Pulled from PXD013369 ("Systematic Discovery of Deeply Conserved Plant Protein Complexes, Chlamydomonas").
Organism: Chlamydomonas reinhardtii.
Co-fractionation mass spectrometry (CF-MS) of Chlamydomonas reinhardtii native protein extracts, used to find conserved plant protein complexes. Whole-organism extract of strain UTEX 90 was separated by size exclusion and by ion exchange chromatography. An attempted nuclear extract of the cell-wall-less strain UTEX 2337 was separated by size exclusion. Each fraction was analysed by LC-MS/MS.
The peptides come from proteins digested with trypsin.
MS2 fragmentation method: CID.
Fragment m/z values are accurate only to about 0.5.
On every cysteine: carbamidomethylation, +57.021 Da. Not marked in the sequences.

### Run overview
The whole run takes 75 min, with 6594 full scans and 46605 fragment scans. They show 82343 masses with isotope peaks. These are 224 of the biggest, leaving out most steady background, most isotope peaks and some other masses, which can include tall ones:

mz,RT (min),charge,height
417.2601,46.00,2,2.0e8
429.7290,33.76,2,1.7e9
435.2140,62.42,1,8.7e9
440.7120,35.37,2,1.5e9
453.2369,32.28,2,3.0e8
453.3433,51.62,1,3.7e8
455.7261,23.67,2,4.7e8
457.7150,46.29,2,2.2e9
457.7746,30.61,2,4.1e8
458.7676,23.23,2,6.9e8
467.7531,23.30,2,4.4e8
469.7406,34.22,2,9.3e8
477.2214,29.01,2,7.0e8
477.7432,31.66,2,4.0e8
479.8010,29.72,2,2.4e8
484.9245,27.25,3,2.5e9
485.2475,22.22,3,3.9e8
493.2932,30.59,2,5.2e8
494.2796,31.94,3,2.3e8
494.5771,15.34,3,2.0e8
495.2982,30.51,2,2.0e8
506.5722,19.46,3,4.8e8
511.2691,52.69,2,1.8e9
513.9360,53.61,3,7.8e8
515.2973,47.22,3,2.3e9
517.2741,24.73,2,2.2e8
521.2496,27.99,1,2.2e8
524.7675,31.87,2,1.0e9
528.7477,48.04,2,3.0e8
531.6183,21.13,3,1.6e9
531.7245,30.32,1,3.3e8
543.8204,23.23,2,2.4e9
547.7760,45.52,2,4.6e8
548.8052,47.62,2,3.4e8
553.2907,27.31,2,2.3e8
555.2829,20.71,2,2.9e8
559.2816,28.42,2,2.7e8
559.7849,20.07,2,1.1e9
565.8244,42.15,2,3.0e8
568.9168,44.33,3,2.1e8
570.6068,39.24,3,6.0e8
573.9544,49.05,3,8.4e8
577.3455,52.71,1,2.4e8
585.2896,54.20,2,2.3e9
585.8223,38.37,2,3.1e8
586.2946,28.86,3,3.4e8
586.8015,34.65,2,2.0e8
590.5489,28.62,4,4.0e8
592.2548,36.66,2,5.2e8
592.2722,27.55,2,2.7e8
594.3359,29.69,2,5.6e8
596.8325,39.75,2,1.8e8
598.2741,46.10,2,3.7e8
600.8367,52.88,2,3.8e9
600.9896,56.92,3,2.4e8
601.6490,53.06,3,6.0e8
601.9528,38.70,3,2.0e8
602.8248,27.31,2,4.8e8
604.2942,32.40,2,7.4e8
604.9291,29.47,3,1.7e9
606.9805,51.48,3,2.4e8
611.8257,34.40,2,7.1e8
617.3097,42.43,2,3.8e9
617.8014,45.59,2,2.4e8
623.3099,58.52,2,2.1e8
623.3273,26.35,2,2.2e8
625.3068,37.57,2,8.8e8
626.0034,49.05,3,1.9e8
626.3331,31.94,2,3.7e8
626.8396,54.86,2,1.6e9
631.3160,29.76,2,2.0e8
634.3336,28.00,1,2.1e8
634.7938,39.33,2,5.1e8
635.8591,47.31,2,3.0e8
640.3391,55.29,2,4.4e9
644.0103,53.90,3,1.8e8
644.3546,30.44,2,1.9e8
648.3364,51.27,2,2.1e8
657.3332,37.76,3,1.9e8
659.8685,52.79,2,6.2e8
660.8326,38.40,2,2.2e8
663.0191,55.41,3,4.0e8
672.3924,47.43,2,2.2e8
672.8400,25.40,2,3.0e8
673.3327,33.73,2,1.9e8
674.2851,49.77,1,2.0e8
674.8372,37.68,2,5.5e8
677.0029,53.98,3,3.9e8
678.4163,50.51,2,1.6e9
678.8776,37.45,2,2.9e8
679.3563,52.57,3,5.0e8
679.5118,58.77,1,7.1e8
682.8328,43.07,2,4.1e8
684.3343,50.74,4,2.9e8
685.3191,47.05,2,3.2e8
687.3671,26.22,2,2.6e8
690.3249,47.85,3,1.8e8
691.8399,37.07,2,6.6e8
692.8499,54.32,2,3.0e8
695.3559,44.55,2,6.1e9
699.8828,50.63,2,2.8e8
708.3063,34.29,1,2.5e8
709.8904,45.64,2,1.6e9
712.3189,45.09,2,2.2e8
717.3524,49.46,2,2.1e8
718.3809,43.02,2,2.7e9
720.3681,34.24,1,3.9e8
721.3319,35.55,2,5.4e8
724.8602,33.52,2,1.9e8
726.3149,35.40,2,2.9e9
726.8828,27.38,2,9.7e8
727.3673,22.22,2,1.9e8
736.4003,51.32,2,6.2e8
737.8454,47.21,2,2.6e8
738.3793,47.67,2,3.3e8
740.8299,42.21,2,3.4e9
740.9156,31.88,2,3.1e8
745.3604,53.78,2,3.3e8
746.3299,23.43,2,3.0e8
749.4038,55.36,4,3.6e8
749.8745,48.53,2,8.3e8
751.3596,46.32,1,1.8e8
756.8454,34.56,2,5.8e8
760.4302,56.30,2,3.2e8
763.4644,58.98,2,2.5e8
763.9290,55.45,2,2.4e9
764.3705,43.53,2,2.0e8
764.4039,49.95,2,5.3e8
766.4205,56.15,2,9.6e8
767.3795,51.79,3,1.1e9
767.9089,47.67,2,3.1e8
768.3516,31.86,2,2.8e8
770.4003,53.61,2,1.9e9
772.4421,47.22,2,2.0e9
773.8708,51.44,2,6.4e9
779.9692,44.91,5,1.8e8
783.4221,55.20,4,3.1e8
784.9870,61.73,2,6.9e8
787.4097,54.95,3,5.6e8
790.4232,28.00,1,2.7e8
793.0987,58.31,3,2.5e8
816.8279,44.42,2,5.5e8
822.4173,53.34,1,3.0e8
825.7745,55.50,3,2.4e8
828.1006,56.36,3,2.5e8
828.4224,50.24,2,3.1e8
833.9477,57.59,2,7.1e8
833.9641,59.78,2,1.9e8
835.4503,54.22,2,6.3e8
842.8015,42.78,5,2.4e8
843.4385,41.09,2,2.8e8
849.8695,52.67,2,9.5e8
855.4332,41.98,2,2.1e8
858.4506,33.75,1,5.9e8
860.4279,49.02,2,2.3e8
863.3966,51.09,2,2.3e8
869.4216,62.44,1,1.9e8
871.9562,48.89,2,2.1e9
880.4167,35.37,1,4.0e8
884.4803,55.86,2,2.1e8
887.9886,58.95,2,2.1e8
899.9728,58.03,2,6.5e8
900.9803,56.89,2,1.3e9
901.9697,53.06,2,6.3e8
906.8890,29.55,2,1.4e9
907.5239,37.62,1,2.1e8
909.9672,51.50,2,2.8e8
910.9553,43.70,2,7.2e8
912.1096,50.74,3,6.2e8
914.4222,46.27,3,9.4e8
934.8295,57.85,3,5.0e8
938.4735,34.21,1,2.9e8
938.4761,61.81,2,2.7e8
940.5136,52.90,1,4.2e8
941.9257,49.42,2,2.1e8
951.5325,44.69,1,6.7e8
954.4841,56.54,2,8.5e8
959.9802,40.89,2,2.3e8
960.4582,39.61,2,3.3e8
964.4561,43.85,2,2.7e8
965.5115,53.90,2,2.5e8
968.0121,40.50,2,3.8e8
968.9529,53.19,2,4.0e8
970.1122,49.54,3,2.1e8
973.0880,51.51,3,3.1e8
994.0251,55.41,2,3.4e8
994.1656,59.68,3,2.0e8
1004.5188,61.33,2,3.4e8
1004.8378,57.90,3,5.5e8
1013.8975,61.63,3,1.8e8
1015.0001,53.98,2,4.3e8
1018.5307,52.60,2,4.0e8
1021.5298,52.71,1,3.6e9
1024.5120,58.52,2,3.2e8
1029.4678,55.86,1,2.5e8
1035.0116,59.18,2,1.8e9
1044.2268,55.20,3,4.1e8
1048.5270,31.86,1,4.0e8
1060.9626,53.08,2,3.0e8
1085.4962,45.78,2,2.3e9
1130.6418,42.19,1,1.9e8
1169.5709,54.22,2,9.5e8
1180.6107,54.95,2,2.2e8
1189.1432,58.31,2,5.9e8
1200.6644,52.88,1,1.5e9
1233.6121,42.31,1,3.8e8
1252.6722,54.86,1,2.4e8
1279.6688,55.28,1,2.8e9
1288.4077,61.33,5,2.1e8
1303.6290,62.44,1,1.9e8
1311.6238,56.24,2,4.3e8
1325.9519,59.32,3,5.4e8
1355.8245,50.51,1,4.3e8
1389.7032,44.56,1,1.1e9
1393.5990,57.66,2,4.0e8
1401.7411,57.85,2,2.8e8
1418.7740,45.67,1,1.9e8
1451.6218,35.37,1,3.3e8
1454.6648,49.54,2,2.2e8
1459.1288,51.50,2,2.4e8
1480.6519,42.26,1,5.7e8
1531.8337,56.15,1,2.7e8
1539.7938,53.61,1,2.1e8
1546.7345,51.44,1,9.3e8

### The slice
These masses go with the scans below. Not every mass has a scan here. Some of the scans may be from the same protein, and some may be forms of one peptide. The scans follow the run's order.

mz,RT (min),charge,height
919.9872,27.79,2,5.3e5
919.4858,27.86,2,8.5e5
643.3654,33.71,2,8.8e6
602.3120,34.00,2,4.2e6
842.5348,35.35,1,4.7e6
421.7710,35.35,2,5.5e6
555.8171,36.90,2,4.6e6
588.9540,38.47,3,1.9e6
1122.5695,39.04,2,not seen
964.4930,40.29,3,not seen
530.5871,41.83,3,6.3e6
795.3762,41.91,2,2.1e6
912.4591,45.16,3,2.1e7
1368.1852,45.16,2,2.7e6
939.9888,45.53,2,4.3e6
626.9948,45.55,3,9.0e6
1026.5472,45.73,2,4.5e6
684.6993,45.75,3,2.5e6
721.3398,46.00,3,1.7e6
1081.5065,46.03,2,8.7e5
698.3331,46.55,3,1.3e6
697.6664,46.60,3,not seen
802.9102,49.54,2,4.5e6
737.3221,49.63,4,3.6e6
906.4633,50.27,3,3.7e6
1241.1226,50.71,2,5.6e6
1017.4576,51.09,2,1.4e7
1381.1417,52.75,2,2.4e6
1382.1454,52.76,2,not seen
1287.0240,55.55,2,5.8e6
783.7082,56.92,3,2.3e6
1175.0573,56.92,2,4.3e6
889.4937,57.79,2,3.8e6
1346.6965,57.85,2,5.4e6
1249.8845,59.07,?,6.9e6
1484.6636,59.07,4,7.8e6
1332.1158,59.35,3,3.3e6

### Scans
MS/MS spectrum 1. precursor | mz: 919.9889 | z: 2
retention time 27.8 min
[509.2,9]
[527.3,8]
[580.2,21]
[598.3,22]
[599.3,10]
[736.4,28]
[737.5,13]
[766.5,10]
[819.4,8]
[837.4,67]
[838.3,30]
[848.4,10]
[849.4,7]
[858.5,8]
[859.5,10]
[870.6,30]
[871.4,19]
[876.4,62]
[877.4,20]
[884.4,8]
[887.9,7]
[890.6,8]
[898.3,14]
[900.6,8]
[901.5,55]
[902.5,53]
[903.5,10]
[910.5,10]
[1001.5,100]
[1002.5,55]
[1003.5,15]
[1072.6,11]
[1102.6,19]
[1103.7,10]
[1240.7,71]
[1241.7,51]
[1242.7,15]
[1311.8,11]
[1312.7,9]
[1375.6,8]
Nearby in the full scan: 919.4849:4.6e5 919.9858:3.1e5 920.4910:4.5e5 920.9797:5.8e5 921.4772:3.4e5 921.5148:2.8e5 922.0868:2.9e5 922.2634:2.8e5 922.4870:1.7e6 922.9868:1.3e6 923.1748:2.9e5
Marked peaks: 509.2 (b8-H2O); 527.3 (b8); 580.2 (b9-H2O); 598.3 (b9); 599.3 (b9 13C); 736.4 (y8); 737.5 (y8 13C); 766.5 (b11); 819.4 (b12-H2O); 837.4 (b12); 838.3 (b12 13C); 910.5 (p-H2O++); 1001.5 (y11); 1002.5 (y11 13C); 1072.6 (y12); 1102.6 (b15); 1103.7 (b15 13C); 1240.7 (y14); 1241.7 (y14 13C); 1311.8 (y15); 1312.7 (y15 13C); 1375.6 (b18-H2O)
Putative peptide: GAAAAGGAAPAAPPAPPPAAAGR as its M+1 isotope, 90%
Source protein: cyclin-dependent kinase (CHLRE_17g698550v5, A0A2K3CNS6)

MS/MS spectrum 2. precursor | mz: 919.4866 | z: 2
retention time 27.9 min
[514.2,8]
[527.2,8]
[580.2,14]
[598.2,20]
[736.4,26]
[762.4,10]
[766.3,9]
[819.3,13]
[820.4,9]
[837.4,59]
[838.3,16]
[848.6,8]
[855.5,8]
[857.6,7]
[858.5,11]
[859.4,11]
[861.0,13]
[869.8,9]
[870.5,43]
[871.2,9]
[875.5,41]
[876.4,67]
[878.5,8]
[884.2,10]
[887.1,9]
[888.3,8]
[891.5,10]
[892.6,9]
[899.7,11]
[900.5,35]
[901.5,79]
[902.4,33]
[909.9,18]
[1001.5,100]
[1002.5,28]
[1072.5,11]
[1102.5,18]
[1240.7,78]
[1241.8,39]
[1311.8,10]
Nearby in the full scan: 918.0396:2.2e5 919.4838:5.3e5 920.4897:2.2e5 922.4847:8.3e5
Marked peaks: 527.2 (b8); 580.2 (b9-H2O); 598.2 (b9); 736.4 (y8); 766.3 (b11); 837.4 (b12); 838.3 (b12 13C); 855.5 (y21++); 1001.5 (y11); 1002.5 (y11 13C); 1072.5 (y12); 1102.5 (b15); 1240.7 (y14); 1241.8 (y14 13C); 1311.8 (y15)
Putative peptide: GAAAAGGAAPAAPPAPPPAAAGR, 90%
Source protein: cyclin-dependent kinase (CHLRE_17g698550v5, A0A2K3CNS6)

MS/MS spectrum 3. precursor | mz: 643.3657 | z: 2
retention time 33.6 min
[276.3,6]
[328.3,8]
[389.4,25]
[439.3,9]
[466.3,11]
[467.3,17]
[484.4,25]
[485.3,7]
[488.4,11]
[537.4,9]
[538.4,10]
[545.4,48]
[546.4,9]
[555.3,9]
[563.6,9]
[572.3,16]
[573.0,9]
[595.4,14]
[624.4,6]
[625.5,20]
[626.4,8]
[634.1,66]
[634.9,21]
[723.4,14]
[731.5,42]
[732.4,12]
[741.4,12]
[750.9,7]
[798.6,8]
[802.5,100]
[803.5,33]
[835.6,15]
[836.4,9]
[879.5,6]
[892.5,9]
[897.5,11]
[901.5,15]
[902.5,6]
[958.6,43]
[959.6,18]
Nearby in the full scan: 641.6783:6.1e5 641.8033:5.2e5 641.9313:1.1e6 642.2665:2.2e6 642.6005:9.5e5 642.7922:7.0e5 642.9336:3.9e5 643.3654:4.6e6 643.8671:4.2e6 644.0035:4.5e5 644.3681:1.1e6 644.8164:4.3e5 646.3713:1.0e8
Marked peaks: 276.3 (y2); 328.3 (b4); 389.4 (y3); 466.3 (b6-H2O); 467.3 (b6-NH3); 488.4 (y4); 538.4 (b7-NH3); 545.4 (y5); 546.4 (y5 13C); 555.3 (b7); 572.3 (y12++); 624.4 (b8-H2O); 634.1 (p-H2O++); 723.4 (b9-H2O); 731.5 (y7); 732.4 (y7 13C); 741.4 (b9); 802.5 (y8); 803.5 (y8 13C); 879.5 (b11-H2O); 897.5 (b11); 901.5 (y9); 902.5 (y9 13C); 958.6 (y10); 959.6 (y10 13C)
Putative peptide: AAGQGVASVGVLTR, 99%
Source protein: Misato Segment II tubulin-like domain-containing protein (CHLRE_01g043700v5, A0A2K3E7N0)

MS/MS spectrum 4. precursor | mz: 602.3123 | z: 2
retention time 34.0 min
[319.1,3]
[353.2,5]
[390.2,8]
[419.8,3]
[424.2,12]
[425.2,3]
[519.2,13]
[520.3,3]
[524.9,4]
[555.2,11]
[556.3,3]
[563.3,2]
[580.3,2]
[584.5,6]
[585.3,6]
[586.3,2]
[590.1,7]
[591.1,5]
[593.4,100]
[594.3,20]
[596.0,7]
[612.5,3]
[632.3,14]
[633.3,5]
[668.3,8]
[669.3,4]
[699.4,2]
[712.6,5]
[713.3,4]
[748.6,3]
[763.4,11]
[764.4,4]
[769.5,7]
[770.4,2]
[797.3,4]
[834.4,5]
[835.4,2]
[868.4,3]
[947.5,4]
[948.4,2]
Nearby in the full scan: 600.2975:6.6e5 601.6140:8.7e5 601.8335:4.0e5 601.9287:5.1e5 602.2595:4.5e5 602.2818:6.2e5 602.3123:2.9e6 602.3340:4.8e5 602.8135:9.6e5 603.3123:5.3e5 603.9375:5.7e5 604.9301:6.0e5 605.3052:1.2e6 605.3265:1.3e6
Marked peaks: 319.1 (y3); 353.2 (b3-NH3); 390.2 (y4); 424.2 (b4-NH3); 425.2 (b4-NH3 13C); 519.2 (y5); 520.3 (y5 13C); 555.2 (b5-NH3); 556.3 (b5-NH3 13C); 593.4 (p-H2O++); 632.3 (y6); 633.3 (y6 13C); 668.3 (b6-NH3); 669.3 (b6-NH3 13C); 763.4 (y7); 764.4 (y7 13C); 797.3 (b7-NH3); 834.4 (y8); 835.4 (y8 13C); 868.4 (b8-NH3); 947.5 (y9); 948.4 (y9 13C)
Putative peptide: QQLAMLEASGR, 99%
Source protein: YTH domain-containing protein (CHLRE_12g516400v5, A0A2K3D3S8)

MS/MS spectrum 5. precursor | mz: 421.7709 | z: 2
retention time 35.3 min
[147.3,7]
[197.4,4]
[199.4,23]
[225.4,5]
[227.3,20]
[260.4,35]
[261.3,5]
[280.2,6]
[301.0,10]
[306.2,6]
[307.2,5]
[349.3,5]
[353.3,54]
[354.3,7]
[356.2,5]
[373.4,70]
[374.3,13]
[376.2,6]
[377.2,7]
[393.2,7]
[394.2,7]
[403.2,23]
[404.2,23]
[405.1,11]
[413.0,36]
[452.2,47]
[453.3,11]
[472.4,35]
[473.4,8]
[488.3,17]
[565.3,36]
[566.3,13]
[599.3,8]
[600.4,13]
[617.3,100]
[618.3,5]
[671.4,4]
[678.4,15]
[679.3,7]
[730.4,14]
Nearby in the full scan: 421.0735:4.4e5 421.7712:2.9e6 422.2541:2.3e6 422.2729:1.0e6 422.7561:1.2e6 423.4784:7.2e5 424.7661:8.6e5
Marked peaks: 147.3 (y1); 260.4 (y2); 301.0 (y5++); 353.3 (b3-H2O); 356.2 (y3-NH3); 373.4 (y3); 374.3 (y3 13C); 413.0 (p-H2O++); 452.2 (b4-H2O); 472.4 (y4); 473.4 (y4 13C); 565.3 (b5-H2O); 566.3 (b5-H2O 13C); 600.4 (y5); 678.4 (b6-H2O)
Putative peptide: EIQVLLK, 95%
Source protein: Protein kinase domain-containing protein (CHLRE_10g457700v5, A0A2K3DBM5)

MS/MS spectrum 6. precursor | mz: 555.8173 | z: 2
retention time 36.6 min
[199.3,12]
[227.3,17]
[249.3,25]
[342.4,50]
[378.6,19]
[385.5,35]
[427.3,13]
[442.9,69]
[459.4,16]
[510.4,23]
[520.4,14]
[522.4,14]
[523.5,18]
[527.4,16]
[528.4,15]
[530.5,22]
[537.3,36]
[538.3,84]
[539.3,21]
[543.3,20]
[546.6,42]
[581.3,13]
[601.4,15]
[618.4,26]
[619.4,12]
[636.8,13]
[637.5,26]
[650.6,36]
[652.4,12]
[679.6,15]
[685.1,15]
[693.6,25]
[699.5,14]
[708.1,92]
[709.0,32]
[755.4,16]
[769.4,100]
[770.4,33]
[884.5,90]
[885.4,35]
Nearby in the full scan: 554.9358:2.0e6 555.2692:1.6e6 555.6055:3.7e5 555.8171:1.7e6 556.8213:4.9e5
Marked peaks: 199.3 (a2); 227.3 (b2); 342.4 (b3); 385.5 (y9++); 442.9 (y10++); 459.4 (y5); 510.4 (b5); 530.5 (y6); 546.6 (p-H2O++); 581.3 (b6); 601.4 (y7); 652.4 (b7); 769.4 (y9); 770.4 (y9 13C); 884.5 (y10); 885.4 (y10 13C)
Putative peptide: LLDPAAAAAAAR, 90%
Source protein: Misato Segment II tubulin-like domain-containing protein (CHLRE_01g043700v5, A0A2K3E7N0)

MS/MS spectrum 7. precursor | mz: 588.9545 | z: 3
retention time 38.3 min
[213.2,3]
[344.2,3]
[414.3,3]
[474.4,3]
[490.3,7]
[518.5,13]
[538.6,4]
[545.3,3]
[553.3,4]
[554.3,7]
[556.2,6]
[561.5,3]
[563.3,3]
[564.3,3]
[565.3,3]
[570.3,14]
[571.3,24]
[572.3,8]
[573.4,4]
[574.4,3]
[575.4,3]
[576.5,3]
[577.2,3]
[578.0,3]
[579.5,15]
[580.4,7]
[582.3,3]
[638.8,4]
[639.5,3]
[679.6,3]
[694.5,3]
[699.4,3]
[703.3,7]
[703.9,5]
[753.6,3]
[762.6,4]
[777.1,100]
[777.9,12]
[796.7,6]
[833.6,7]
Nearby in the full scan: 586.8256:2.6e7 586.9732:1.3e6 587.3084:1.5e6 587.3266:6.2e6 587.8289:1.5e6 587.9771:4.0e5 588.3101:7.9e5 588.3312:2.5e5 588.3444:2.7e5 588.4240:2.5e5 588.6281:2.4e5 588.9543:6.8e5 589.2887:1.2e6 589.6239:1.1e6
Marked peaks: 518.5 (y12+++); 582.3 (y9++); 638.8 (y10++); 703.3 (y11++); 777.1 (y12++); 833.6 (y13++)
Putative peptide: VLFELPHDDCNHIR, 90%
Source protein: YTH domain-containing protein (CHLRE_12g516400v5, A0A2K3D3S8)

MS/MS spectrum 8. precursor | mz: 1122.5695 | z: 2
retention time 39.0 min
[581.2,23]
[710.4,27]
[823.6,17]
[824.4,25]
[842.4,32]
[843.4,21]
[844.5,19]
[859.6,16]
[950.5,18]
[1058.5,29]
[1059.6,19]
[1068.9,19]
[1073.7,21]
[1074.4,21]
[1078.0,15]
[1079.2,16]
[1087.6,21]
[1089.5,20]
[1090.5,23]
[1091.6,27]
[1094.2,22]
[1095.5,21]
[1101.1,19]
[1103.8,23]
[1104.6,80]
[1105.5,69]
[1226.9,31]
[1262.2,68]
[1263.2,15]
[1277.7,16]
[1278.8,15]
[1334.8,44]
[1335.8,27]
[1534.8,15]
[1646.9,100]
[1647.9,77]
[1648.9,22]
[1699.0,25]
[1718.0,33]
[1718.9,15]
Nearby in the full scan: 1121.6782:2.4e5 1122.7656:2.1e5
Marked peaks: 581.2 (b6-NH3); 710.4 (y6); 823.6 (y7); 859.6 (y17++); 950.5 (b10-NH3); 1058.5 (y21++); 1277.7 (y12); 1278.8 (y12 13C); 1334.8 (y13); 1335.8 (y13 13C); 1534.8 (b16); 1646.9 (y16); 1647.9 (y16 13C); 1718.0 (y17); 1718.9 (y17 13C)
Putative peptide: QAQAQAPSQGPSQAAISEAYIK, 90%
Source protein: S1 motif domain-containing protein (CHLRE_03g148950v5, A8J2S3)

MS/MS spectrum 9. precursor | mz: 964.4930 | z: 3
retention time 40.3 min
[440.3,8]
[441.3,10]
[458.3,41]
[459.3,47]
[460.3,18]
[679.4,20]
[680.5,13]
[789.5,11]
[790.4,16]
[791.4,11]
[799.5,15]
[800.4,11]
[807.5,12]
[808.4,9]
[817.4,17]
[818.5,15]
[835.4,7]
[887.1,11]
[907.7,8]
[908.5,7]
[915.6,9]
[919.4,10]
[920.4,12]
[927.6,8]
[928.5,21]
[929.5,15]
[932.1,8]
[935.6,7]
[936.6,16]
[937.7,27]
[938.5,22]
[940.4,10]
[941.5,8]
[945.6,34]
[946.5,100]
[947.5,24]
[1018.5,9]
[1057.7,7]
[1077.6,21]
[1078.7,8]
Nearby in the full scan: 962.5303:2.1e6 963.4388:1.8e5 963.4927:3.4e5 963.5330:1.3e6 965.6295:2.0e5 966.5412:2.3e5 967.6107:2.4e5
Marked peaks: 887.1 (b16++ or b25+++); 928.5 (b17-H2O++); 937.7 (b17++); 940.4 (b9); 941.5 (b9 13C); 1018.5 (y10); 1077.6 (b10); 1078.7 (b10 13C)
Putative peptide: RLTADQALAHPWVQGQTPTTVDEAASK, 60%
Source protein: Protein kinase domain-containing protein (CHLRE_10g457700v5, A0A2K3DBM5), if the peptide is right

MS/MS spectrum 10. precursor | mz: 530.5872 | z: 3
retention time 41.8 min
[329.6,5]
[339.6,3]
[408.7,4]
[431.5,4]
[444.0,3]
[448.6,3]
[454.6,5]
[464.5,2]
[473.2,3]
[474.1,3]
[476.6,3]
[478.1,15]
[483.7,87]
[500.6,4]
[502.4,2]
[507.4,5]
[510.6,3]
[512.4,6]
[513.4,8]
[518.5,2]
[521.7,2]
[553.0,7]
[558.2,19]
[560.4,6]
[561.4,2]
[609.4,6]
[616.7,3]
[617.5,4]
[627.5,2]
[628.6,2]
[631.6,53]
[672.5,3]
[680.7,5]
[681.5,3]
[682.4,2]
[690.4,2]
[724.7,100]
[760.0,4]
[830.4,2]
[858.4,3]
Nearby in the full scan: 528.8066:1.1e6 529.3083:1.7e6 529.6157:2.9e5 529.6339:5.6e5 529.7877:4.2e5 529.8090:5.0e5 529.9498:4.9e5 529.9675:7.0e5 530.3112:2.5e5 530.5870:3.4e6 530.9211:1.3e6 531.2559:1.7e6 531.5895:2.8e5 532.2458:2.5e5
Marked peaks: 483.7 (y14+++); 558.2 (y12++); 631.6 (y13++); 724.7 (y14++); 760.0 (y15++)
Putative peptide: AAWFDLAGSSGGASHR, 90%
Source protein: Misato Segment II tubulin-like domain-containing protein (CHLRE_01g043700v5, A0A2K3E7N0)

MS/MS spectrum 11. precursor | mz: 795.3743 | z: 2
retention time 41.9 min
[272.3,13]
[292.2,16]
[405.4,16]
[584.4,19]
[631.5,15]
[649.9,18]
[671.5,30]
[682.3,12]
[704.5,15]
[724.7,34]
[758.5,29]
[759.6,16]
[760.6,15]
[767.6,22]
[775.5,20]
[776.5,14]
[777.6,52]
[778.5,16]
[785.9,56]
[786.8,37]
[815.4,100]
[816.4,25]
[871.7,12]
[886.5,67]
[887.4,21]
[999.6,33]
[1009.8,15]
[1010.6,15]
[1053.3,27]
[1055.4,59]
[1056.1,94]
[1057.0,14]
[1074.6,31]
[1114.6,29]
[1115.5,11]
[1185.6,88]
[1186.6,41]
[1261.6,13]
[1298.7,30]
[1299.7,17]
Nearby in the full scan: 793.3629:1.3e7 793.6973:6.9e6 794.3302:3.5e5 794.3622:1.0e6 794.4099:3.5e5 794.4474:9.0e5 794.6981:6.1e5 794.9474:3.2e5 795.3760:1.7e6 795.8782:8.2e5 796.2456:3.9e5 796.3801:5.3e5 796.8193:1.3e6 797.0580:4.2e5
Marked peaks: 584.4 (y6); 631.5 (y13++); 671.5 (y7); 704.5 (b6); 724.7 (y14++); 758.5 (y8); 759.6 (y8 13C); 775.5 (b7); 785.9 (p-H2O++); 815.4 (y9); 816.4 (y9 13C); 886.5 (y10); 887.4 (y10 13C); 999.6 (y11); 1114.6 (y12); 1115.5 (y12 13C); 1261.6 (y13)
Putative peptide: AAWFDLAGSSGGASHR, 99%
Source protein: Misato Segment II tubulin-like domain-containing protein (CHLRE_01g043700v5, A0A2K3E7N0)

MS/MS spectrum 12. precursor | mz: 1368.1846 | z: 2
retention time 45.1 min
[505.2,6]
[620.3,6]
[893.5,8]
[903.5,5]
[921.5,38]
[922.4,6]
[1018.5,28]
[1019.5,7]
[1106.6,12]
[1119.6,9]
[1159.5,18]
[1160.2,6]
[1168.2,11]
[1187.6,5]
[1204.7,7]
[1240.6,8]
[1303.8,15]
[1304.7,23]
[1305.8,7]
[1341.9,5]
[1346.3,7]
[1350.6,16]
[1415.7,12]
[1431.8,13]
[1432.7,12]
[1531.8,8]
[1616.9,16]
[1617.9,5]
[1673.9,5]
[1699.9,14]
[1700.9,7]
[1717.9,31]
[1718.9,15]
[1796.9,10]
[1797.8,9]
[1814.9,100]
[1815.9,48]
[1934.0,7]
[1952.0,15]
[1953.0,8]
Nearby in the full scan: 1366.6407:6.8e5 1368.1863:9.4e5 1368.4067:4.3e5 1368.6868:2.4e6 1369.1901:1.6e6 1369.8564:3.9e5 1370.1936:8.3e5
Marked peaks: 505.2 (y5); 620.3 (y6); 893.5 (a9); 921.5 (y9 or b9); 1018.5 (y10 or b10); 1119.6 (y11); 1168.2 (y22++); 1187.6 (b11-NH3); 1204.7 (b11); 1303.8 (b12); 1304.7 (y13); 1305.8 (y13 13C); 1415.7 (y14-NH3); 1431.8 (b13); 1432.7 (y14); 1531.8 (y15); 1616.9 (b15); 1617.9 (b15 13C); 1699.9 (b16-H2O or y16-H2O); 1717.9 (y16); 1718.9 (y16 13C); 1796.9 (b17-H2O or y17-H2O); 1814.9 (y17); 1815.9 (y17 13C); 1934.0 (y18-H2O); 1952.0 (y18); 1953.0 (y18 13C)
Putative peptide: LTADQALAHPWVQGQTPTTVDEAASK, 90%
Source protein: Protein kinase domain-containing protein (CHLRE_10g457700v5, A0A2K3DBM5)

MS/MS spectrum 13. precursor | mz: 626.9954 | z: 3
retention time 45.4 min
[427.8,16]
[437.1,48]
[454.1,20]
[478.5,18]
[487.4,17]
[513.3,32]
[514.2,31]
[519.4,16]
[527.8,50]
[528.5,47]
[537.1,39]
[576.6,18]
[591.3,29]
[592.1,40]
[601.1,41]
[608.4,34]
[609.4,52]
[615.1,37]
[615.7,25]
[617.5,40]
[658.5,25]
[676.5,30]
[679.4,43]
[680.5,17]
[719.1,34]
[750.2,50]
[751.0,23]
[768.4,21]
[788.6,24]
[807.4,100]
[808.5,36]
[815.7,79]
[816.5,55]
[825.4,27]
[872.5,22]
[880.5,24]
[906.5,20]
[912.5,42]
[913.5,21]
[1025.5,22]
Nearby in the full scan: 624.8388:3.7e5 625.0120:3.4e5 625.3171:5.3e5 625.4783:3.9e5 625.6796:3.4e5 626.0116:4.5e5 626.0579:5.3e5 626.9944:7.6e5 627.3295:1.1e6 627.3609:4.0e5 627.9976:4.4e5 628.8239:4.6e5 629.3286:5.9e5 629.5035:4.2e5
Marked peaks: 427.8 (b8-H2O++); 437.1 (b8++); 478.5 (b9-H2O++); 487.4 (b9++); 537.1 (b10++); 601.1 (b11++); 658.5 (b12++); 679.4 (y5); 680.5 (y5 13C); 788.6 (b14++); 807.4 (y6); 808.5 (y6 13C); 872.5 (b8); 906.5 (y7)
Putative peptide: KPQVYANATVQDFLER, 90%
Source protein: Protein kinase domain-containing protein (CHLRE_10g457700v5, A0A2K3DBM5)

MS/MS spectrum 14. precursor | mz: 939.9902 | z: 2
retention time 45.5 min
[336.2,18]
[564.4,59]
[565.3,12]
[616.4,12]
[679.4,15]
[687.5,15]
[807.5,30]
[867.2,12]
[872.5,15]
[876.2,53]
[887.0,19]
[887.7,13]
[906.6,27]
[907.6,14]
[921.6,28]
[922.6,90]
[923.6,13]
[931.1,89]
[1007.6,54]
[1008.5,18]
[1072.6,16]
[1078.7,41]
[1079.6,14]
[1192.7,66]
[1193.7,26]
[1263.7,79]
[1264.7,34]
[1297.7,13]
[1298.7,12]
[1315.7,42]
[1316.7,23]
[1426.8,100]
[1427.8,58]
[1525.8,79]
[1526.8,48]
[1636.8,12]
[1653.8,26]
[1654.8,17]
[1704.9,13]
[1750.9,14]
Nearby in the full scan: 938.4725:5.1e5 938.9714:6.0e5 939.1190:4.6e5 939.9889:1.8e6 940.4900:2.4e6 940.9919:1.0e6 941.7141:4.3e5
The same neutral mass as scan 13, in a different charge state and at about the same time. The peaks in common include that scan's b8, y5, y6 and y7.
Marked peaks: 336.2 (b3-H2O); 564.4 (y4); 565.3 (y4 13C); 616.4 (b5); 679.4 (y5); 687.5 (b6); 807.5 (y6); 867.2 (y15-H2O++); 872.5 (b8); 876.2 (y15++); 906.6 (y7); 907.6 (y7 13C); 931.1 (p-H2O++); 1007.6 (y8); 1008.5 (y8 13C); 1072.6 (b10); 1078.7 (y9); 1079.6 (y9 13C); 1192.7 (y10); 1193.7 (y10 13C); 1263.7 (y11); 1264.7 (y11 13C); 1297.7 (b12-H2O); 1315.7 (b12); 1316.7 (b12 13C); 1426.8 (y12); 1427.8 (y12 13C); 1525.8 (y13); 1526.8 (y13 13C); 1636.8 (y14-NH3); 1653.8 (y14); 1654.8 (y14 13C); 1704.9 (b15); 1750.9 (y15)
Putative peptide: KPQVYANATVQDFLER, 99%
Source protein: Protein kinase domain-containing protein (CHLRE_10g457700v5, A0A2K3DBM5)

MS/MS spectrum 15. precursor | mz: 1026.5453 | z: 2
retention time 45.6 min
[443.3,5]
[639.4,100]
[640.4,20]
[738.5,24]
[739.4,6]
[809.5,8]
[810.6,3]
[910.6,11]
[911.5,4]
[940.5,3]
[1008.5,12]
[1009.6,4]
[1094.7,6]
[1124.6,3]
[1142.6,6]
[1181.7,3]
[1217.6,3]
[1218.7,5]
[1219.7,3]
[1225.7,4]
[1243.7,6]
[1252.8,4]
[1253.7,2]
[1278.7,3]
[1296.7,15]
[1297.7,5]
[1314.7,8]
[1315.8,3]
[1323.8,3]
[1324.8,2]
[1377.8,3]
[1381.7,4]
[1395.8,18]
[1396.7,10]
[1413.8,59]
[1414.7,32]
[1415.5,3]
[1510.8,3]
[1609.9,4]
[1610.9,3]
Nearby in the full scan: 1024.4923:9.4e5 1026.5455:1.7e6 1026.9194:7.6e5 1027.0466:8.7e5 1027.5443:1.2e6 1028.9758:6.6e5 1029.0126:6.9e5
Marked peaks: 443.3 (y5); 639.4 (y7); 738.5 (y8); 739.4 (y8 13C); 809.5 (y9); 810.6 (y9 13C); 910.6 (y10); 911.5 (y10 13C); 940.5 (b13-H2O); 1094.7 (y12); 1124.6 (b15-H2O); 1142.6 (b15); 1225.7 (b16-H2O); 1243.7 (b16); 1252.8 (y14); 1253.7 (y14 13C); 1296.7 (b17-H2O); 1297.7 (b17-H2O 13C); 1314.7 (b17); 1315.8 (b17 13C); 1323.8 (y15); 1324.8 (y15 13C); 1377.8 (y16-NH3); 1395.8 (b18-H2O); 1396.7 (b18-H2O 13C); 1413.8 (b18); 1414.7 (b18 13C); 1510.8 (b19); 1609.9 (b20); 1610.9 (b20 13C)
Putative peptide: AAAGAASASAASAALTAVPVGPGGR, 90%
Source protein: Misato Segment II tubulin-like domain-containing protein (CHLRE_01g043700v5, A0A2K3E7N0)

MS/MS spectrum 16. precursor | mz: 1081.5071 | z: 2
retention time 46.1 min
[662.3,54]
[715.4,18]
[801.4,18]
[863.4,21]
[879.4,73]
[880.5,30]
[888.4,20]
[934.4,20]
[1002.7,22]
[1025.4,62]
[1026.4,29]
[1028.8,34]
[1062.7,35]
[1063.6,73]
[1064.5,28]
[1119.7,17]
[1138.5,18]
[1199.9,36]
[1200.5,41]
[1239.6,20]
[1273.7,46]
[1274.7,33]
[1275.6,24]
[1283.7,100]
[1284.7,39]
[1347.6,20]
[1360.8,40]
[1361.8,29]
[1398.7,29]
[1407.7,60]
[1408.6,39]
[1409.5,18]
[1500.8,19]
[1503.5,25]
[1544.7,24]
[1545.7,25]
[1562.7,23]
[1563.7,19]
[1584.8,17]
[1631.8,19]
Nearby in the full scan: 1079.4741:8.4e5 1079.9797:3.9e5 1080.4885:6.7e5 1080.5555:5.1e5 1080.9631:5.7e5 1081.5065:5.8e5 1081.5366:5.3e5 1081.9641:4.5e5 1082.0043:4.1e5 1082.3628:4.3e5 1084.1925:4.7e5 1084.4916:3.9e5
Marked peaks: 879.4 (b8); 880.5 (b8 13C); 1283.7 (y11); 1284.7 (y11 13C); 1398.7 (y12); 1500.8 (b13-H2O); 1584.8 (y14); 1631.8 (b14)
Putative peptide: KGNYDADDPIWENISPEAK, 90%
Source protein: Protein kinase domain-containing protein (CHLRE_10g457700v5, A0A2K3DBM5)

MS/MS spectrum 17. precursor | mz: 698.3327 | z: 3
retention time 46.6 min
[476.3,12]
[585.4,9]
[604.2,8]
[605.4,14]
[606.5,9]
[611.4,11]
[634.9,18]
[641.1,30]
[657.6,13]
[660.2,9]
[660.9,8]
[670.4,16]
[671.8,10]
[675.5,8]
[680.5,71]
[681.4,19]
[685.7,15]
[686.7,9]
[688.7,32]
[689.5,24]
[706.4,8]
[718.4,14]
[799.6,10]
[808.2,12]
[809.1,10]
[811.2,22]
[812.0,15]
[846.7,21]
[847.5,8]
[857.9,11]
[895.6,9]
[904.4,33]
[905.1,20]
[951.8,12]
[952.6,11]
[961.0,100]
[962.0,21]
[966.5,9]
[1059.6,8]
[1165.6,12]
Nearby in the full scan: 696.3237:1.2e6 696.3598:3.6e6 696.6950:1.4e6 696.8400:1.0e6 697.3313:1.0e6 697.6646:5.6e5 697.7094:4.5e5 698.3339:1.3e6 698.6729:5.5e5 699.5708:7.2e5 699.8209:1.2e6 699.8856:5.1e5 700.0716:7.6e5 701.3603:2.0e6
Marked peaks: 476.3 (y4); 605.4 (y5); 641.1 (y17+++); 657.6 (b12++); 706.4 (y6); 808.2 (b15++); 811.2 (y14++); 846.7 (y15++); 857.9 (b16++); 904.4 (y16++)
Putative peptide: AVLDAWDVGRDDATEVSDR as its M+3 isotope, 99%
Source protein: Misato Segment II tubulin-like domain-containing protein (CHLRE_01g043700v5, A0A2K3E7N0)

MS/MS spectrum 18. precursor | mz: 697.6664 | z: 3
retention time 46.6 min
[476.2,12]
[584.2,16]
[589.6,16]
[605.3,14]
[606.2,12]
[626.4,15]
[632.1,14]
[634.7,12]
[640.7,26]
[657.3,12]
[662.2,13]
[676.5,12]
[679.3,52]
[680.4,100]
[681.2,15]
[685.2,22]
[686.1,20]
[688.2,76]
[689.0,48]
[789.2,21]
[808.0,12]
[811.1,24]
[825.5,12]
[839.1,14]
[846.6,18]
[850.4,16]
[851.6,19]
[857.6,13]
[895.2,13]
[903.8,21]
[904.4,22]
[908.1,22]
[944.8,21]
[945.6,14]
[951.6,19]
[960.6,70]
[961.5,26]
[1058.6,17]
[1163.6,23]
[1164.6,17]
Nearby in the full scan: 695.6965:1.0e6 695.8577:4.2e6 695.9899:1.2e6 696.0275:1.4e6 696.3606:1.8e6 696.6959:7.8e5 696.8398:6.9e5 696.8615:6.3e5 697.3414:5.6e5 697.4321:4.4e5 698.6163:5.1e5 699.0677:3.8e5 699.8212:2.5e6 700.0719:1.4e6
Marked peaks: 476.2 (y4); 605.3 (y5); 640.7 (y17+++); 657.3 (b12++); 808.0 (b15++); 811.1 (y14++); 846.6 (y15++); 857.6 (b16++); 903.8 (y16++); 960.6 (y17++); 1163.6 (y10); 1164.6 (y10 13C)
Putative peptide: AVLDAWDVGRDDATEVSDR as its M+1 isotope, 99%
Source protein: Misato Segment II tubulin-like domain-containing protein (CHLRE_01g043700v5, A0A2K3E7N0)

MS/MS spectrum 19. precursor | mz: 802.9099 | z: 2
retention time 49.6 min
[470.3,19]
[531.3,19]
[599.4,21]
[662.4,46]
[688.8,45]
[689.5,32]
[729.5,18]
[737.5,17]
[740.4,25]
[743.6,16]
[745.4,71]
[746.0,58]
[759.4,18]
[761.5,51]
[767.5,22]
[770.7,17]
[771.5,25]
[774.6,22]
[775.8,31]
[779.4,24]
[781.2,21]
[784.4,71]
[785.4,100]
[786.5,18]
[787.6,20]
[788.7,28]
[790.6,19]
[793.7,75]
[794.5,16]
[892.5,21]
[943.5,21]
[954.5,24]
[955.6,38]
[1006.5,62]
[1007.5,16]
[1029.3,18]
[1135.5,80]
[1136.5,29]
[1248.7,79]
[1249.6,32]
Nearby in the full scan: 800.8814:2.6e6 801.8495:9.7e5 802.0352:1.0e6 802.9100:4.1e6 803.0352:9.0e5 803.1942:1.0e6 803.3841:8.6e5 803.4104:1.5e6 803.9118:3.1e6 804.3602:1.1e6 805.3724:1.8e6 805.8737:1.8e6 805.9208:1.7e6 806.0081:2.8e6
Marked peaks: 470.3 (b4); 531.3 (y4); 599.4 (b5); 662.4 (y5); 688.8 (y11++); 745.4 (y12++); 761.5 (y6); 793.7 (p-H2O++); 892.5 (y7); 943.5 (b8); 1006.5 (y8); 1007.5 (y8 13C); 1135.5 (y9); 1136.5 (y9 13C); 1248.7 (y10); 1249.6 (y10 13C)
Putative peptide: DLKLENMVMLNER, 99%
Source protein: Protein kinase domain-containing protein (CHLRE_10g457700v5, A0A2K3DBM5)

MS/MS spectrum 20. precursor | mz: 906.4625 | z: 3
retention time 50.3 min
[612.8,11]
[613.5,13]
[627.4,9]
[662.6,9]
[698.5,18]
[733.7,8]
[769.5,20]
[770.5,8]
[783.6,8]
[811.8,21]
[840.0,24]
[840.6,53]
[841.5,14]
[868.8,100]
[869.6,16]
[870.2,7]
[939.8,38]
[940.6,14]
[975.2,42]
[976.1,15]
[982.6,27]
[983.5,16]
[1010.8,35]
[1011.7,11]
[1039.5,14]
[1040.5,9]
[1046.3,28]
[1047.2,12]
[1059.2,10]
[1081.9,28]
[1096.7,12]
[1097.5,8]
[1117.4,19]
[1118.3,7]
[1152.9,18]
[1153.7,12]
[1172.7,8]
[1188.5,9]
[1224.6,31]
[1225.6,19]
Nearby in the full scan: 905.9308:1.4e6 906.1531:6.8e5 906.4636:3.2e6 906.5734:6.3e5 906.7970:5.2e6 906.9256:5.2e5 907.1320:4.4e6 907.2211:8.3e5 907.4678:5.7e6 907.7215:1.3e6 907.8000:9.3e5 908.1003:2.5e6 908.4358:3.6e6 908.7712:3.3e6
Marked peaks: 627.4 (b8); 662.6 (b18++ or y12++); 733.7 (y14++); 769.5 (b10); 770.5 (b10 13C); 811.8 (y16++); 840.0 (y17++ or y29+++); 868.8 (y18++); 939.8 (y20++ or b23++); 975.2 (y21++); 982.6 (b13); 983.5 (b13 13C); 1010.8 (y22++); 1039.5 (b14); 1040.5 (b14 13C); 1046.3 (y23++); 1081.9 (y24++); 1096.7 (b15 or b27++); 1117.4 (y25++); 1152.9 (y26++); 1188.5 (y27++); 1224.6 (y11); 1225.6 (y11 13C)
Putative peptide: AEAAAAAAAAAAAGGGVAAVPTWTGGVDVHR, 99%
Source protein: Misato Segment II tubulin-like domain-containing protein (CHLRE_01g043700v5, A0A2K3E7N0)

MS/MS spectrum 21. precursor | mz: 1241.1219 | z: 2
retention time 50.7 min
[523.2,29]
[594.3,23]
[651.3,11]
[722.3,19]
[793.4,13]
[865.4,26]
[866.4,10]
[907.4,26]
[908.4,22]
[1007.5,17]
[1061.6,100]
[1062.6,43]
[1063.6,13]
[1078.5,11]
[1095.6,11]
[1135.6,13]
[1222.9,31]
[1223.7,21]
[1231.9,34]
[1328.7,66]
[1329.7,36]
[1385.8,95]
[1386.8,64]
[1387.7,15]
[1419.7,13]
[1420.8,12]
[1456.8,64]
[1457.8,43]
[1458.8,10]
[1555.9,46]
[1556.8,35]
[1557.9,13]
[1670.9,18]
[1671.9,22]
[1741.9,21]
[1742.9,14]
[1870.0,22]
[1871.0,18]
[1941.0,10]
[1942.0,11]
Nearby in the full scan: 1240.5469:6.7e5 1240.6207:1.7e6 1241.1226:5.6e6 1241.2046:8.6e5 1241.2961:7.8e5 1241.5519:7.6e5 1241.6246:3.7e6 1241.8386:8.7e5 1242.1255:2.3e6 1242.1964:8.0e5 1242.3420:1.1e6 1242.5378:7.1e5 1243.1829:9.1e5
Marked peaks: 523.2 (b5-NH3); 594.3 (b6-NH3); 651.3 (b7-NH3); 722.3 (b8-NH3); 793.4 (b9-NH3); 865.4 (y8); 866.4 (y8 13C); 907.4 (b10-H2O); 1007.5 (b11-NH3); 1061.6 (y10); 1062.6 (y10 13C); 1078.5 (b12-NH3); 1095.6 (b12); 1135.6 (b13-NH3); 1231.9 (p-H2O++); 1328.7 (y13); 1329.7 (y13 13C); 1385.8 (y14); 1386.8 (y14 13C); 1419.7 (b16); 1420.8 (b16 13C); 1456.8 (y15); 1457.8 (y15 13C); 1555.9 (y16); 1556.8 (y16 13C); 1670.9 (y17); 1671.9 (y17 13C); 1741.9 (y18); 1742.9 (y18 13C); 1870.0 (y20); 1871.0 (y20 13C); 1941.0 (y21); 1942.0 (y21 13C)
Putative peptide: QPGAWAGAADVAGPGLPVSTAQMTAR as its M+1 isotope, 99%
Source protein: Misato Segment II tubulin-like domain-containing protein (CHLRE_01g043700v5, A0A2K3E7N0)

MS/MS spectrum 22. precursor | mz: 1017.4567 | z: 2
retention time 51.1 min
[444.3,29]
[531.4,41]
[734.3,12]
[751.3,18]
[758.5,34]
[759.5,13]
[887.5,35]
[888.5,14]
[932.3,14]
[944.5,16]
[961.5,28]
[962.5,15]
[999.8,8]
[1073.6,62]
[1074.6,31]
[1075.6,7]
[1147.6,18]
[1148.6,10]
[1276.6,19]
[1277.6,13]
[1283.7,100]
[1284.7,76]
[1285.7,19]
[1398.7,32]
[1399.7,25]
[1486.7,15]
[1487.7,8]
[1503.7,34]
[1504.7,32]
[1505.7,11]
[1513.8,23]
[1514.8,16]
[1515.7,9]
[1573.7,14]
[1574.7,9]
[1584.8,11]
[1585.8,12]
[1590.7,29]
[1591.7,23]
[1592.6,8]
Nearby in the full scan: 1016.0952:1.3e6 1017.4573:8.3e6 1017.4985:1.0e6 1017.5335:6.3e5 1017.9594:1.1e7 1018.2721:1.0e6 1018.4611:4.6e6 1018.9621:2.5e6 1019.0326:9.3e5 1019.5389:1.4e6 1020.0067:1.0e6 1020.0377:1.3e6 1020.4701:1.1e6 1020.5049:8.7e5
Compared with scan 16, the neutral mass is about 128.10 Da lighter. Shared peaks include scan 16's y11, y12 and y14. Moved by the same mass: that scan's b8 to 751.3 (b7 here), b14 to 1503.7 (b13 here).
Marked peaks: 444.3 (y4); 531.4 (y5); 734.3 (b7-NH3); 751.3 (b7); 758.5 (y7); 759.5 (y7 13C); 887.5 (y8); 888.5 (y8 13C); 932.3 (y16++); 944.5 (b9-NH3); 961.5 (b9); 962.5 (b9 13C); 1073.6 (y9); 1074.6 (y9 13C); 1147.6 (b10); 1148.6 (b10 13C); 1276.6 (b11); 1277.6 (b11 13C); 1283.7 (y11); 1284.7 (y11 13C); 1398.7 (y12); 1399.7 (y12 13C); 1486.7 (b13-NH3); 1487.7 (b13-NH3 13C); 1503.7 (b13); 1504.7 (b13 13C); 1513.8 (y13); 1514.8 (y13 13C); 1573.7 (b14-NH3); 1574.7 (b14-NH3 13C); 1584.8 (y14); 1585.8 (y14 13C); 1590.7 (b14); 1591.7 (b14 13C)
Putative peptide: GNYDADDPIWENISPEAK, 99%
Source protein: Protein kinase domain-containing protein (CHLRE_10g457700v5, A0A2K3DBM5)

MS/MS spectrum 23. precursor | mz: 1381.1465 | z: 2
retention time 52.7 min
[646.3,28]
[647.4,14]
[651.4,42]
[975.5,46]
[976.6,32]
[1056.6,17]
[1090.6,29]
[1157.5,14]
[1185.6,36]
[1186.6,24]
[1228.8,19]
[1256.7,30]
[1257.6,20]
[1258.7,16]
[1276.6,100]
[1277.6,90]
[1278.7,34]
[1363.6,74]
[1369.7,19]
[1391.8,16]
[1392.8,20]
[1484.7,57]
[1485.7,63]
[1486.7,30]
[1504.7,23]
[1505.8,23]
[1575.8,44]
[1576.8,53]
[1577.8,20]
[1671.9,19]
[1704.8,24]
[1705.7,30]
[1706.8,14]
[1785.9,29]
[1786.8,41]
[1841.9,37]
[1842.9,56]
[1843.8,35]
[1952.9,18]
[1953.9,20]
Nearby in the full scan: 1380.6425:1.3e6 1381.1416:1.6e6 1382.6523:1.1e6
Marked peaks: 646.3 (y6); 647.4 (y6 13C); 975.5 (y9); 976.6 (y9 13C); 1056.6 (b10); 1090.6 (y10); 1157.5 (a11); 1185.6 (b11); 1186.6 (b11 13C); 1256.7 (b12); 1257.6 (b12 13C); 1276.6 (y11); 1277.6 (y11 13C); 1369.7 (b13); 1391.8 (y12); 1484.7 (b14); 1485.7 (b14 13C); 1504.7 (y13); 1505.8 (y13 13C); 1575.8 (y14); 1576.8 (y14 13C); 1704.8 (y15); 1705.7 (y15 13C); 1785.9 (b16); 1841.9 (y16); 1952.9 (y17-NH3); 1953.9 (y17-NH3 13C)
Putative peptide: SAFAATLEQHEALDWDTLDEAEAAR as its M+1 isotope, 90%
Source protein: Misato Segment II tubulin-like domain-containing protein (CHLRE_01g043700v5, A0A2K3E7N0)

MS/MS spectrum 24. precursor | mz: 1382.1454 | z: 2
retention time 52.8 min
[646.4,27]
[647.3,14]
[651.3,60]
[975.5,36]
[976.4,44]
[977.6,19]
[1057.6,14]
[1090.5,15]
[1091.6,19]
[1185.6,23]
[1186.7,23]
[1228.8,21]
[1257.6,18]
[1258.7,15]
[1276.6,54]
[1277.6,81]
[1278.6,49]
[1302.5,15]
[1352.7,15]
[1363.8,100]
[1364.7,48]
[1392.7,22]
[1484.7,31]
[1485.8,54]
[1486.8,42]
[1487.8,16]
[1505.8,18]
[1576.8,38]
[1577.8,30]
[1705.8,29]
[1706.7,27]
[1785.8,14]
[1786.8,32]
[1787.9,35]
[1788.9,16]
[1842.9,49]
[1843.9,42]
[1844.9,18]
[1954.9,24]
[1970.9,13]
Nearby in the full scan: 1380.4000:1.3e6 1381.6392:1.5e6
Marked peaks: 646.4 (y6); 647.3 (y6 13C); 975.5 (y9); 1057.6 (b10); 1090.5 (y10); 1228.8 (y22++); 1257.6 (b12); 1258.7 (b12 13C); 1276.6 (y11); 1302.5 (y23++); 1352.7 (b13-H2O); 1485.8 (b14); 1486.8 (b14 13C); 1786.8 (b16); 1787.9 (b16 13C); 1970.9 (y17)
Putative peptide: SAFAATLEQ[Deamidated]HEALDWDTLDEAEAAR as its M+2 isotope, 80%; or SAFAATLEQHEALDWDTLDEAEAAR as its M+3 isotope, 10%
Source protein: Misato Segment II tubulin-like domain-containing protein (CHLRE_01g043700v5, A0A2K3E7N0)

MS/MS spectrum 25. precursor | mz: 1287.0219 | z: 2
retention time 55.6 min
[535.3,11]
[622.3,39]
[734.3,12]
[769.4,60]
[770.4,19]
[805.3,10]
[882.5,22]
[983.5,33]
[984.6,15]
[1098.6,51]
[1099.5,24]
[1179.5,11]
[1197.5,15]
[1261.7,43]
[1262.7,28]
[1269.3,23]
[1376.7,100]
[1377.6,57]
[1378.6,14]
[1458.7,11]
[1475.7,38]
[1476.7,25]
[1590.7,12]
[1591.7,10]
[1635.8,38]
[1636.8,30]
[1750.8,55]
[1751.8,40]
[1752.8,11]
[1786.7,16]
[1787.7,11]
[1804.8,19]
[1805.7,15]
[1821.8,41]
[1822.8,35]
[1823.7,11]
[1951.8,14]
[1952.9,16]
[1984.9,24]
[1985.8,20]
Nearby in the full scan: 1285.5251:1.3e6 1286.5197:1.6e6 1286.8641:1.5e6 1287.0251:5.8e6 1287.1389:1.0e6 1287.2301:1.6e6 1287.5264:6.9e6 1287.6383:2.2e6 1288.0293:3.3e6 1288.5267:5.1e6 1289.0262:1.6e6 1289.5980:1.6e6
Marked peaks: 535.3 (y5); 622.3 (y6); 734.3 (b6-H2O); 769.4 (y7); 770.4 (y7 13C); 805.3 (b7-H2O); 882.5 (y8); 983.5 (y9); 984.6 (y9 13C); 1098.6 (y10); 1099.5 (y10 13C); 1179.5 (b10-H2O); 1197.5 (b10); 1261.7 (y11); 1262.7 (y11 13C); 1376.7 (y12); 1377.6 (y12 13C); 1458.7 (y13-NH3); 1475.7 (y13); 1476.7 (y13 13C); 1590.7 (b13); 1591.7 (b13 13C); 1635.8 (y14); 1636.8 (y14 13C); 1750.8 (y15); 1751.8 (y15 13C); 1786.7 (b15-H2O); 1787.7 (b15-H2O 13C); 1804.8 (b15); 1805.7 (b15 13C); 1821.8 (y16); 1822.8 (y16 13C); 1951.8 (b16); 1952.9 (b16 13C); 1984.9 (y17); 1985.8 (y17 13C)
Putative peptide: EGWSEYADCVDYDTLFSSSEGR, 99%
Source protein: Misato Segment II tubulin-like domain-containing protein (CHLRE_01g043700v5, A0A2K3E7N0)

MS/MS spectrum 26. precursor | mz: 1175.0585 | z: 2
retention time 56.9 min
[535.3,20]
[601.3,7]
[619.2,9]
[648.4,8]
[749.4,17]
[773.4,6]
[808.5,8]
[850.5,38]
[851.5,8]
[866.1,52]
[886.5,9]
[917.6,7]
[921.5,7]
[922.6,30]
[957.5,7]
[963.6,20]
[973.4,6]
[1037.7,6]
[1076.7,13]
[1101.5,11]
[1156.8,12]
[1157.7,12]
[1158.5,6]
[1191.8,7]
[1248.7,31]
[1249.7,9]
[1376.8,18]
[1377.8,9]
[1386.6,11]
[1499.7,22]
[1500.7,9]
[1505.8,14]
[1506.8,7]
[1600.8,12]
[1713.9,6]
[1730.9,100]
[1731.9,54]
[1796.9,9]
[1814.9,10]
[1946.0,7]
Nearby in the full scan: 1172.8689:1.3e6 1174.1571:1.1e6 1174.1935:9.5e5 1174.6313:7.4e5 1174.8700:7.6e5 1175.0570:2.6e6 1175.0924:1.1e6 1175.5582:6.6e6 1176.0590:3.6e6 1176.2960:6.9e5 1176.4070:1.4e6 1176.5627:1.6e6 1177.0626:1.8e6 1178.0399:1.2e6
Marked peaks: 535.3 (y4); 601.3 (b5-H2O); 619.2 (b5); 648.4 (y5); 749.4 (y6); 808.5 (y14-H2O++); 850.5 (y7); 851.5 (y7 13C); 866.1 (y15++); 922.6 (y16++); 963.6 (y8); 973.4 (b8); 1037.7 (y18++); 1076.7 (y9); 1101.5 (b9); 1158.5 (b10); 1191.8 (y10); 1248.7 (y11); 1249.7 (y11 13C); 1376.8 (y12); 1377.8 (y12 13C); 1386.6 (b12); 1499.7 (b13); 1500.7 (b13 13C); 1505.8 (y13); 1506.8 (y13 13C); 1600.8 (b14); 1713.9 (y15-NH3); 1730.9 (y15); 1731.9 (y15 13C); 1796.9 (b16-H2O); 1814.9 (b16); 1946.0 (b17)
Putative peptide: DCTELPQEQGDLLTTIMTQR, 99%
Source protein: YTH domain-containing protein (CHLRE_12g516400v5, A0A2K3D3S8)

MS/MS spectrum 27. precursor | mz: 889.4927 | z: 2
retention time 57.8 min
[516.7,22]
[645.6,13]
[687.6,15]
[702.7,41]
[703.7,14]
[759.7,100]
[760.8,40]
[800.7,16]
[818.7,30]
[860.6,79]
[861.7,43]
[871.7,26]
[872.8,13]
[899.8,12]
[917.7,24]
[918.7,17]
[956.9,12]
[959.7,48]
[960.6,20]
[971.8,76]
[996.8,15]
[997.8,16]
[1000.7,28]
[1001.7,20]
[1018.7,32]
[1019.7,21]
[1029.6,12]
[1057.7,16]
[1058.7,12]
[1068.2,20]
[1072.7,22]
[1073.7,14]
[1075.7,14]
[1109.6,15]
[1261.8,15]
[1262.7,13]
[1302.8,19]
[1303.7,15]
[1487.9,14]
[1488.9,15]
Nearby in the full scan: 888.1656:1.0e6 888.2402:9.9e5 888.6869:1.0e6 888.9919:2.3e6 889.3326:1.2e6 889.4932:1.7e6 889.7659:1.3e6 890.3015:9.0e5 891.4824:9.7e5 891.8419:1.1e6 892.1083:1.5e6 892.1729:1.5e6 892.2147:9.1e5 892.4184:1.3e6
Marked peaks: 645.6 (y5); 687.6 (b6-H2O); 702.7 (y6); 703.7 (y6 13C); 759.7 (y7); 760.8 (y7 13C); 800.7 (b7-H2O); 818.7 (b7); 860.6 (y8); 861.7 (y8 13C); 899.8 (b8-H2O); 917.7 (b8); 918.7 (b8 13C); 959.7 (y9); 960.6 (y9 13C); 1000.7 (b9-H2O); 1001.7 (b9-H2O 13C); 1018.7 (b9); 1019.7 (b9 13C); 1057.7 (b10-H2O); 1058.7 (b10-H2O 13C); 1072.7 (y10); 1073.7 (y10 13C); 1075.7 (b10); 1261.8 (b12); 1262.7 (b12 13C); 1302.8 (y12); 1303.7 (y12 13C); 1487.9 (b14); 1488.9 (b14 13C)
Putative peptide: VYLVTELVTGGELLDR as its M+1 isotope, 99%
Source protein: Protein kinase domain-containing protein (CHLRE_10g457700v5, A0A2K3DBM5)

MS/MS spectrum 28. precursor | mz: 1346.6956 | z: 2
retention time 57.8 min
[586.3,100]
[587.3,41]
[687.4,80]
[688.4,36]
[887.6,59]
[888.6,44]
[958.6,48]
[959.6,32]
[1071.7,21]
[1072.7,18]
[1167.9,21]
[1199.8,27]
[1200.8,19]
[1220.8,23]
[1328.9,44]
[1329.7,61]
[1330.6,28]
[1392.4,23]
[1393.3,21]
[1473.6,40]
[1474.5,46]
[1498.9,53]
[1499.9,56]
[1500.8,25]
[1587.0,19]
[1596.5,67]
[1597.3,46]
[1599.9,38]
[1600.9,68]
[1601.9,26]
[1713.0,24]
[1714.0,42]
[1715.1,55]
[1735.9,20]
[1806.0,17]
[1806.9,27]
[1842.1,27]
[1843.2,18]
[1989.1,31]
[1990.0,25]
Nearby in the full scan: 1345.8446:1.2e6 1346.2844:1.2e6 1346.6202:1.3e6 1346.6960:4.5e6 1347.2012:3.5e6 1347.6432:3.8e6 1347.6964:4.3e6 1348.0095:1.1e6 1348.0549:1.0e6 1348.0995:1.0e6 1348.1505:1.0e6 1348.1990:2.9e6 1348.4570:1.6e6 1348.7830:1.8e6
Marked peaks: 586.3 (y6); 587.3 (y6 13C); 687.4 (y7); 688.4 (y7 13C); 887.6 (y9); 958.6 (y10); 959.6 (y10 13C); 1071.7 (y11); 1199.8 (y12); 1200.8 (y12 13C); 1328.9 (y13); 1498.9 (y15); 1499.9 (y15 13C); 1599.9 (y16); 1713.0 (y17); 1806.0 (b18); 1989.1 (b20-NH3); 1990.0 (b20-NH3 13C)
Putative peptide: GESVYGSTAQLTGLEQLASLTPGISGR, 90%
Source protein: Misato Segment II tubulin-like domain-containing protein (CHLRE_01g043700v5, A0A2K3E7N0)

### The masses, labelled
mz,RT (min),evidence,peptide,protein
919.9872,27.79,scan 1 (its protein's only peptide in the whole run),GAAAAGGAAPAAPPAPPPAAAGR as its M+1 isotope,cyclin-dependent kinase (A0A2K3CNS6) (rests on one peptide)
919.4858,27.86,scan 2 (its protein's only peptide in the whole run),GAAAAGGAAPAAPPAPPPAAAGR,cyclin-dependent kinase (A0A2K3CNS6) (rests on one peptide)
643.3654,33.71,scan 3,AAGQGVASVGVLTR,Misato Segment II tubulin-like domain-containing protein (A0A2K3E7N0)
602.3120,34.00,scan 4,QQLAMLEASGR,YTH domain-containing protein (A0A2K3D3S8)
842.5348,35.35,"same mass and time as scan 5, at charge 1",EIQVLLK,Protein kinase domain-containing protein (A0A2K3DBM5)
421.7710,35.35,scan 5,EIQVLLK,Protein kinase domain-containing protein (A0A2K3DBM5)
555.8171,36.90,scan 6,LLDPAAAAAAAR,Misato Segment II tubulin-like domain-containing protein (A0A2K3E7N0)
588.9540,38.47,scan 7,VLFELPHDDCNHIR,YTH domain-containing protein (A0A2K3D3S8)
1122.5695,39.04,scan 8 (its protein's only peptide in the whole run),QAQAQAPSQGPSQAAISEAYIK,S1 motif domain-containing protein (A8J2S3) (rests on one peptide)
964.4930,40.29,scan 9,RLTADQALAHPWVQGQTPTTVDEAASK (uncertain),"Protein kinase domain-containing protein (A0A2K3DBM5), if the peptide is right"
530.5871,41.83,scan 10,AAWFDLAGSSGGASHR,Misato Segment II tubulin-like domain-containing protein (A0A2K3E7N0)
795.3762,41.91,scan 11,AAWFDLAGSSGGASHR,Misato Segment II tubulin-like domain-containing protein (A0A2K3E7N0)
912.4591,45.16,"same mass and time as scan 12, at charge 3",LTADQALAHPWVQGQTPTTVDEAASK,Protein kinase domain-containing protein (A0A2K3DBM5)
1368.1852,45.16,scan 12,LTADQALAHPWVQGQTPTTVDEAASK,Protein kinase domain-containing protein (A0A2K3DBM5)
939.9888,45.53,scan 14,KPQVYANATVQDFLER,Protein kinase domain-containing protein (A0A2K3DBM5)
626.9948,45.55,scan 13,KPQVYANATVQDFLER,Protein kinase domain-containing protein (A0A2K3DBM5)
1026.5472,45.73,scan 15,AAAGAASASAASAALTAVPVGPGGR,Misato Segment II tubulin-like domain-containing protein (A0A2K3E7N0)
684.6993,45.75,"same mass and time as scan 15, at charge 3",AAAGAASASAASAALTAVPVGPGGR,Misato Segment II tubulin-like domain-containing protein (A0A2K3E7N0)
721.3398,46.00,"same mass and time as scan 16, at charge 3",KGNYDADDPIWENISPEAK,Protein kinase domain-containing protein (A0A2K3DBM5)
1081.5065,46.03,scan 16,KGNYDADDPIWENISPEAK,Protein kinase domain-containing protein (A0A2K3DBM5)
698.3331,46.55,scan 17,AVLDAWDVGRDDATEVSDR as its M+3 isotope,Misato Segment II tubulin-like domain-containing protein (A0A2K3E7N0)
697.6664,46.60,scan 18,AVLDAWDVGRDDATEVSDR as its M+1 isotope,Misato Segment II tubulin-like domain-containing protein (A0A2K3E7N0)
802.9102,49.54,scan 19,DLKLENMVMLNER,Protein kinase domain-containing protein (A0A2K3DBM5)
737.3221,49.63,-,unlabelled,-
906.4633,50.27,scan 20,AEAAAAAAAAAAAGGGVAAVPTWTGGVDVHR,Misato Segment II tubulin-like domain-containing protein (A0A2K3E7N0)
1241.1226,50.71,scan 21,QPGAWAGAADVAGPGLPVSTAQMTAR as its M+1 isotope,Misato Segment II tubulin-like domain-containing protein (A0A2K3E7N0)
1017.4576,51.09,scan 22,GNYDADDPIWENISPEAK,Protein kinase domain-containing protein (A0A2K3DBM5)
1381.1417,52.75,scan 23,SAFAATLEQHEALDWDTLDEAEAAR as its M+1 isotope,Misato Segment II tubulin-like domain-containing protein (A0A2K3E7N0)
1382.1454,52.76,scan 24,SAFAATLEQ[Deamidated]HEALDWDTLDEAEAAR as its M+2 isotope (uncertain),Misato Segment II tubulin-like domain-containing protein (A0A2K3E7N0)
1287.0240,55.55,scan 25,EGWSEYADCVDYDTLFSSSEGR,Misato Segment II tubulin-like domain-containing protein (A0A2K3E7N0)
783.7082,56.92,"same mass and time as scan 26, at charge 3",DCTELPQEQGDLLTTIMTQR,YTH domain-containing protein (A0A2K3D3S8)
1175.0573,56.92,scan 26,DCTELPQEQGDLLTTIMTQR,YTH domain-containing protein (A0A2K3D3S8)
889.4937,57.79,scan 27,VYLVTELVTGGELLDR as its M+1 isotope,Protein kinase domain-containing protein (A0A2K3DBM5)
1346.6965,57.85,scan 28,GESVYGSTAQLTGLEQLASLTPGISGR,Misato Segment II tubulin-like domain-containing protein (A0A2K3E7N0)
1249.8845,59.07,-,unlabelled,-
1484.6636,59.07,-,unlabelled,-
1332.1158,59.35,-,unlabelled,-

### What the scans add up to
- Scans 3, 6, 10, 11, 15, 17, 18, 20, 21, 23, 24, 25 and 28: 10 peptides of Misato Segment II tubulin-like domain-containing protein (CHLRE_01g043700v5, A0A2K3E7N0). These scans cover residues 35-56, 66-112, 119-143, 154-165, 292-317, 485-511, 628-666 and 695-713 of its 730 residues.
- Scans 4, 7 and 26: 3 peptides of YTH domain-containing protein (CHLRE_12g516400v5, A0A2K3D3S8). These scans cover residues 196-209, 223-242 and 253-263 of its 718 residues.
- Scans 5, 12, 13, 14, 16, 19, 22 and 27: 7 peptides of Protein kinase domain-containing protein (CHLRE_10g457700v5, A0A2K3DBM5). These scans cover residues 12-27, 74-80, 99-114, 149-161, 244-262 and 277-302 of its 370 residues. Scan 9 may belong here too.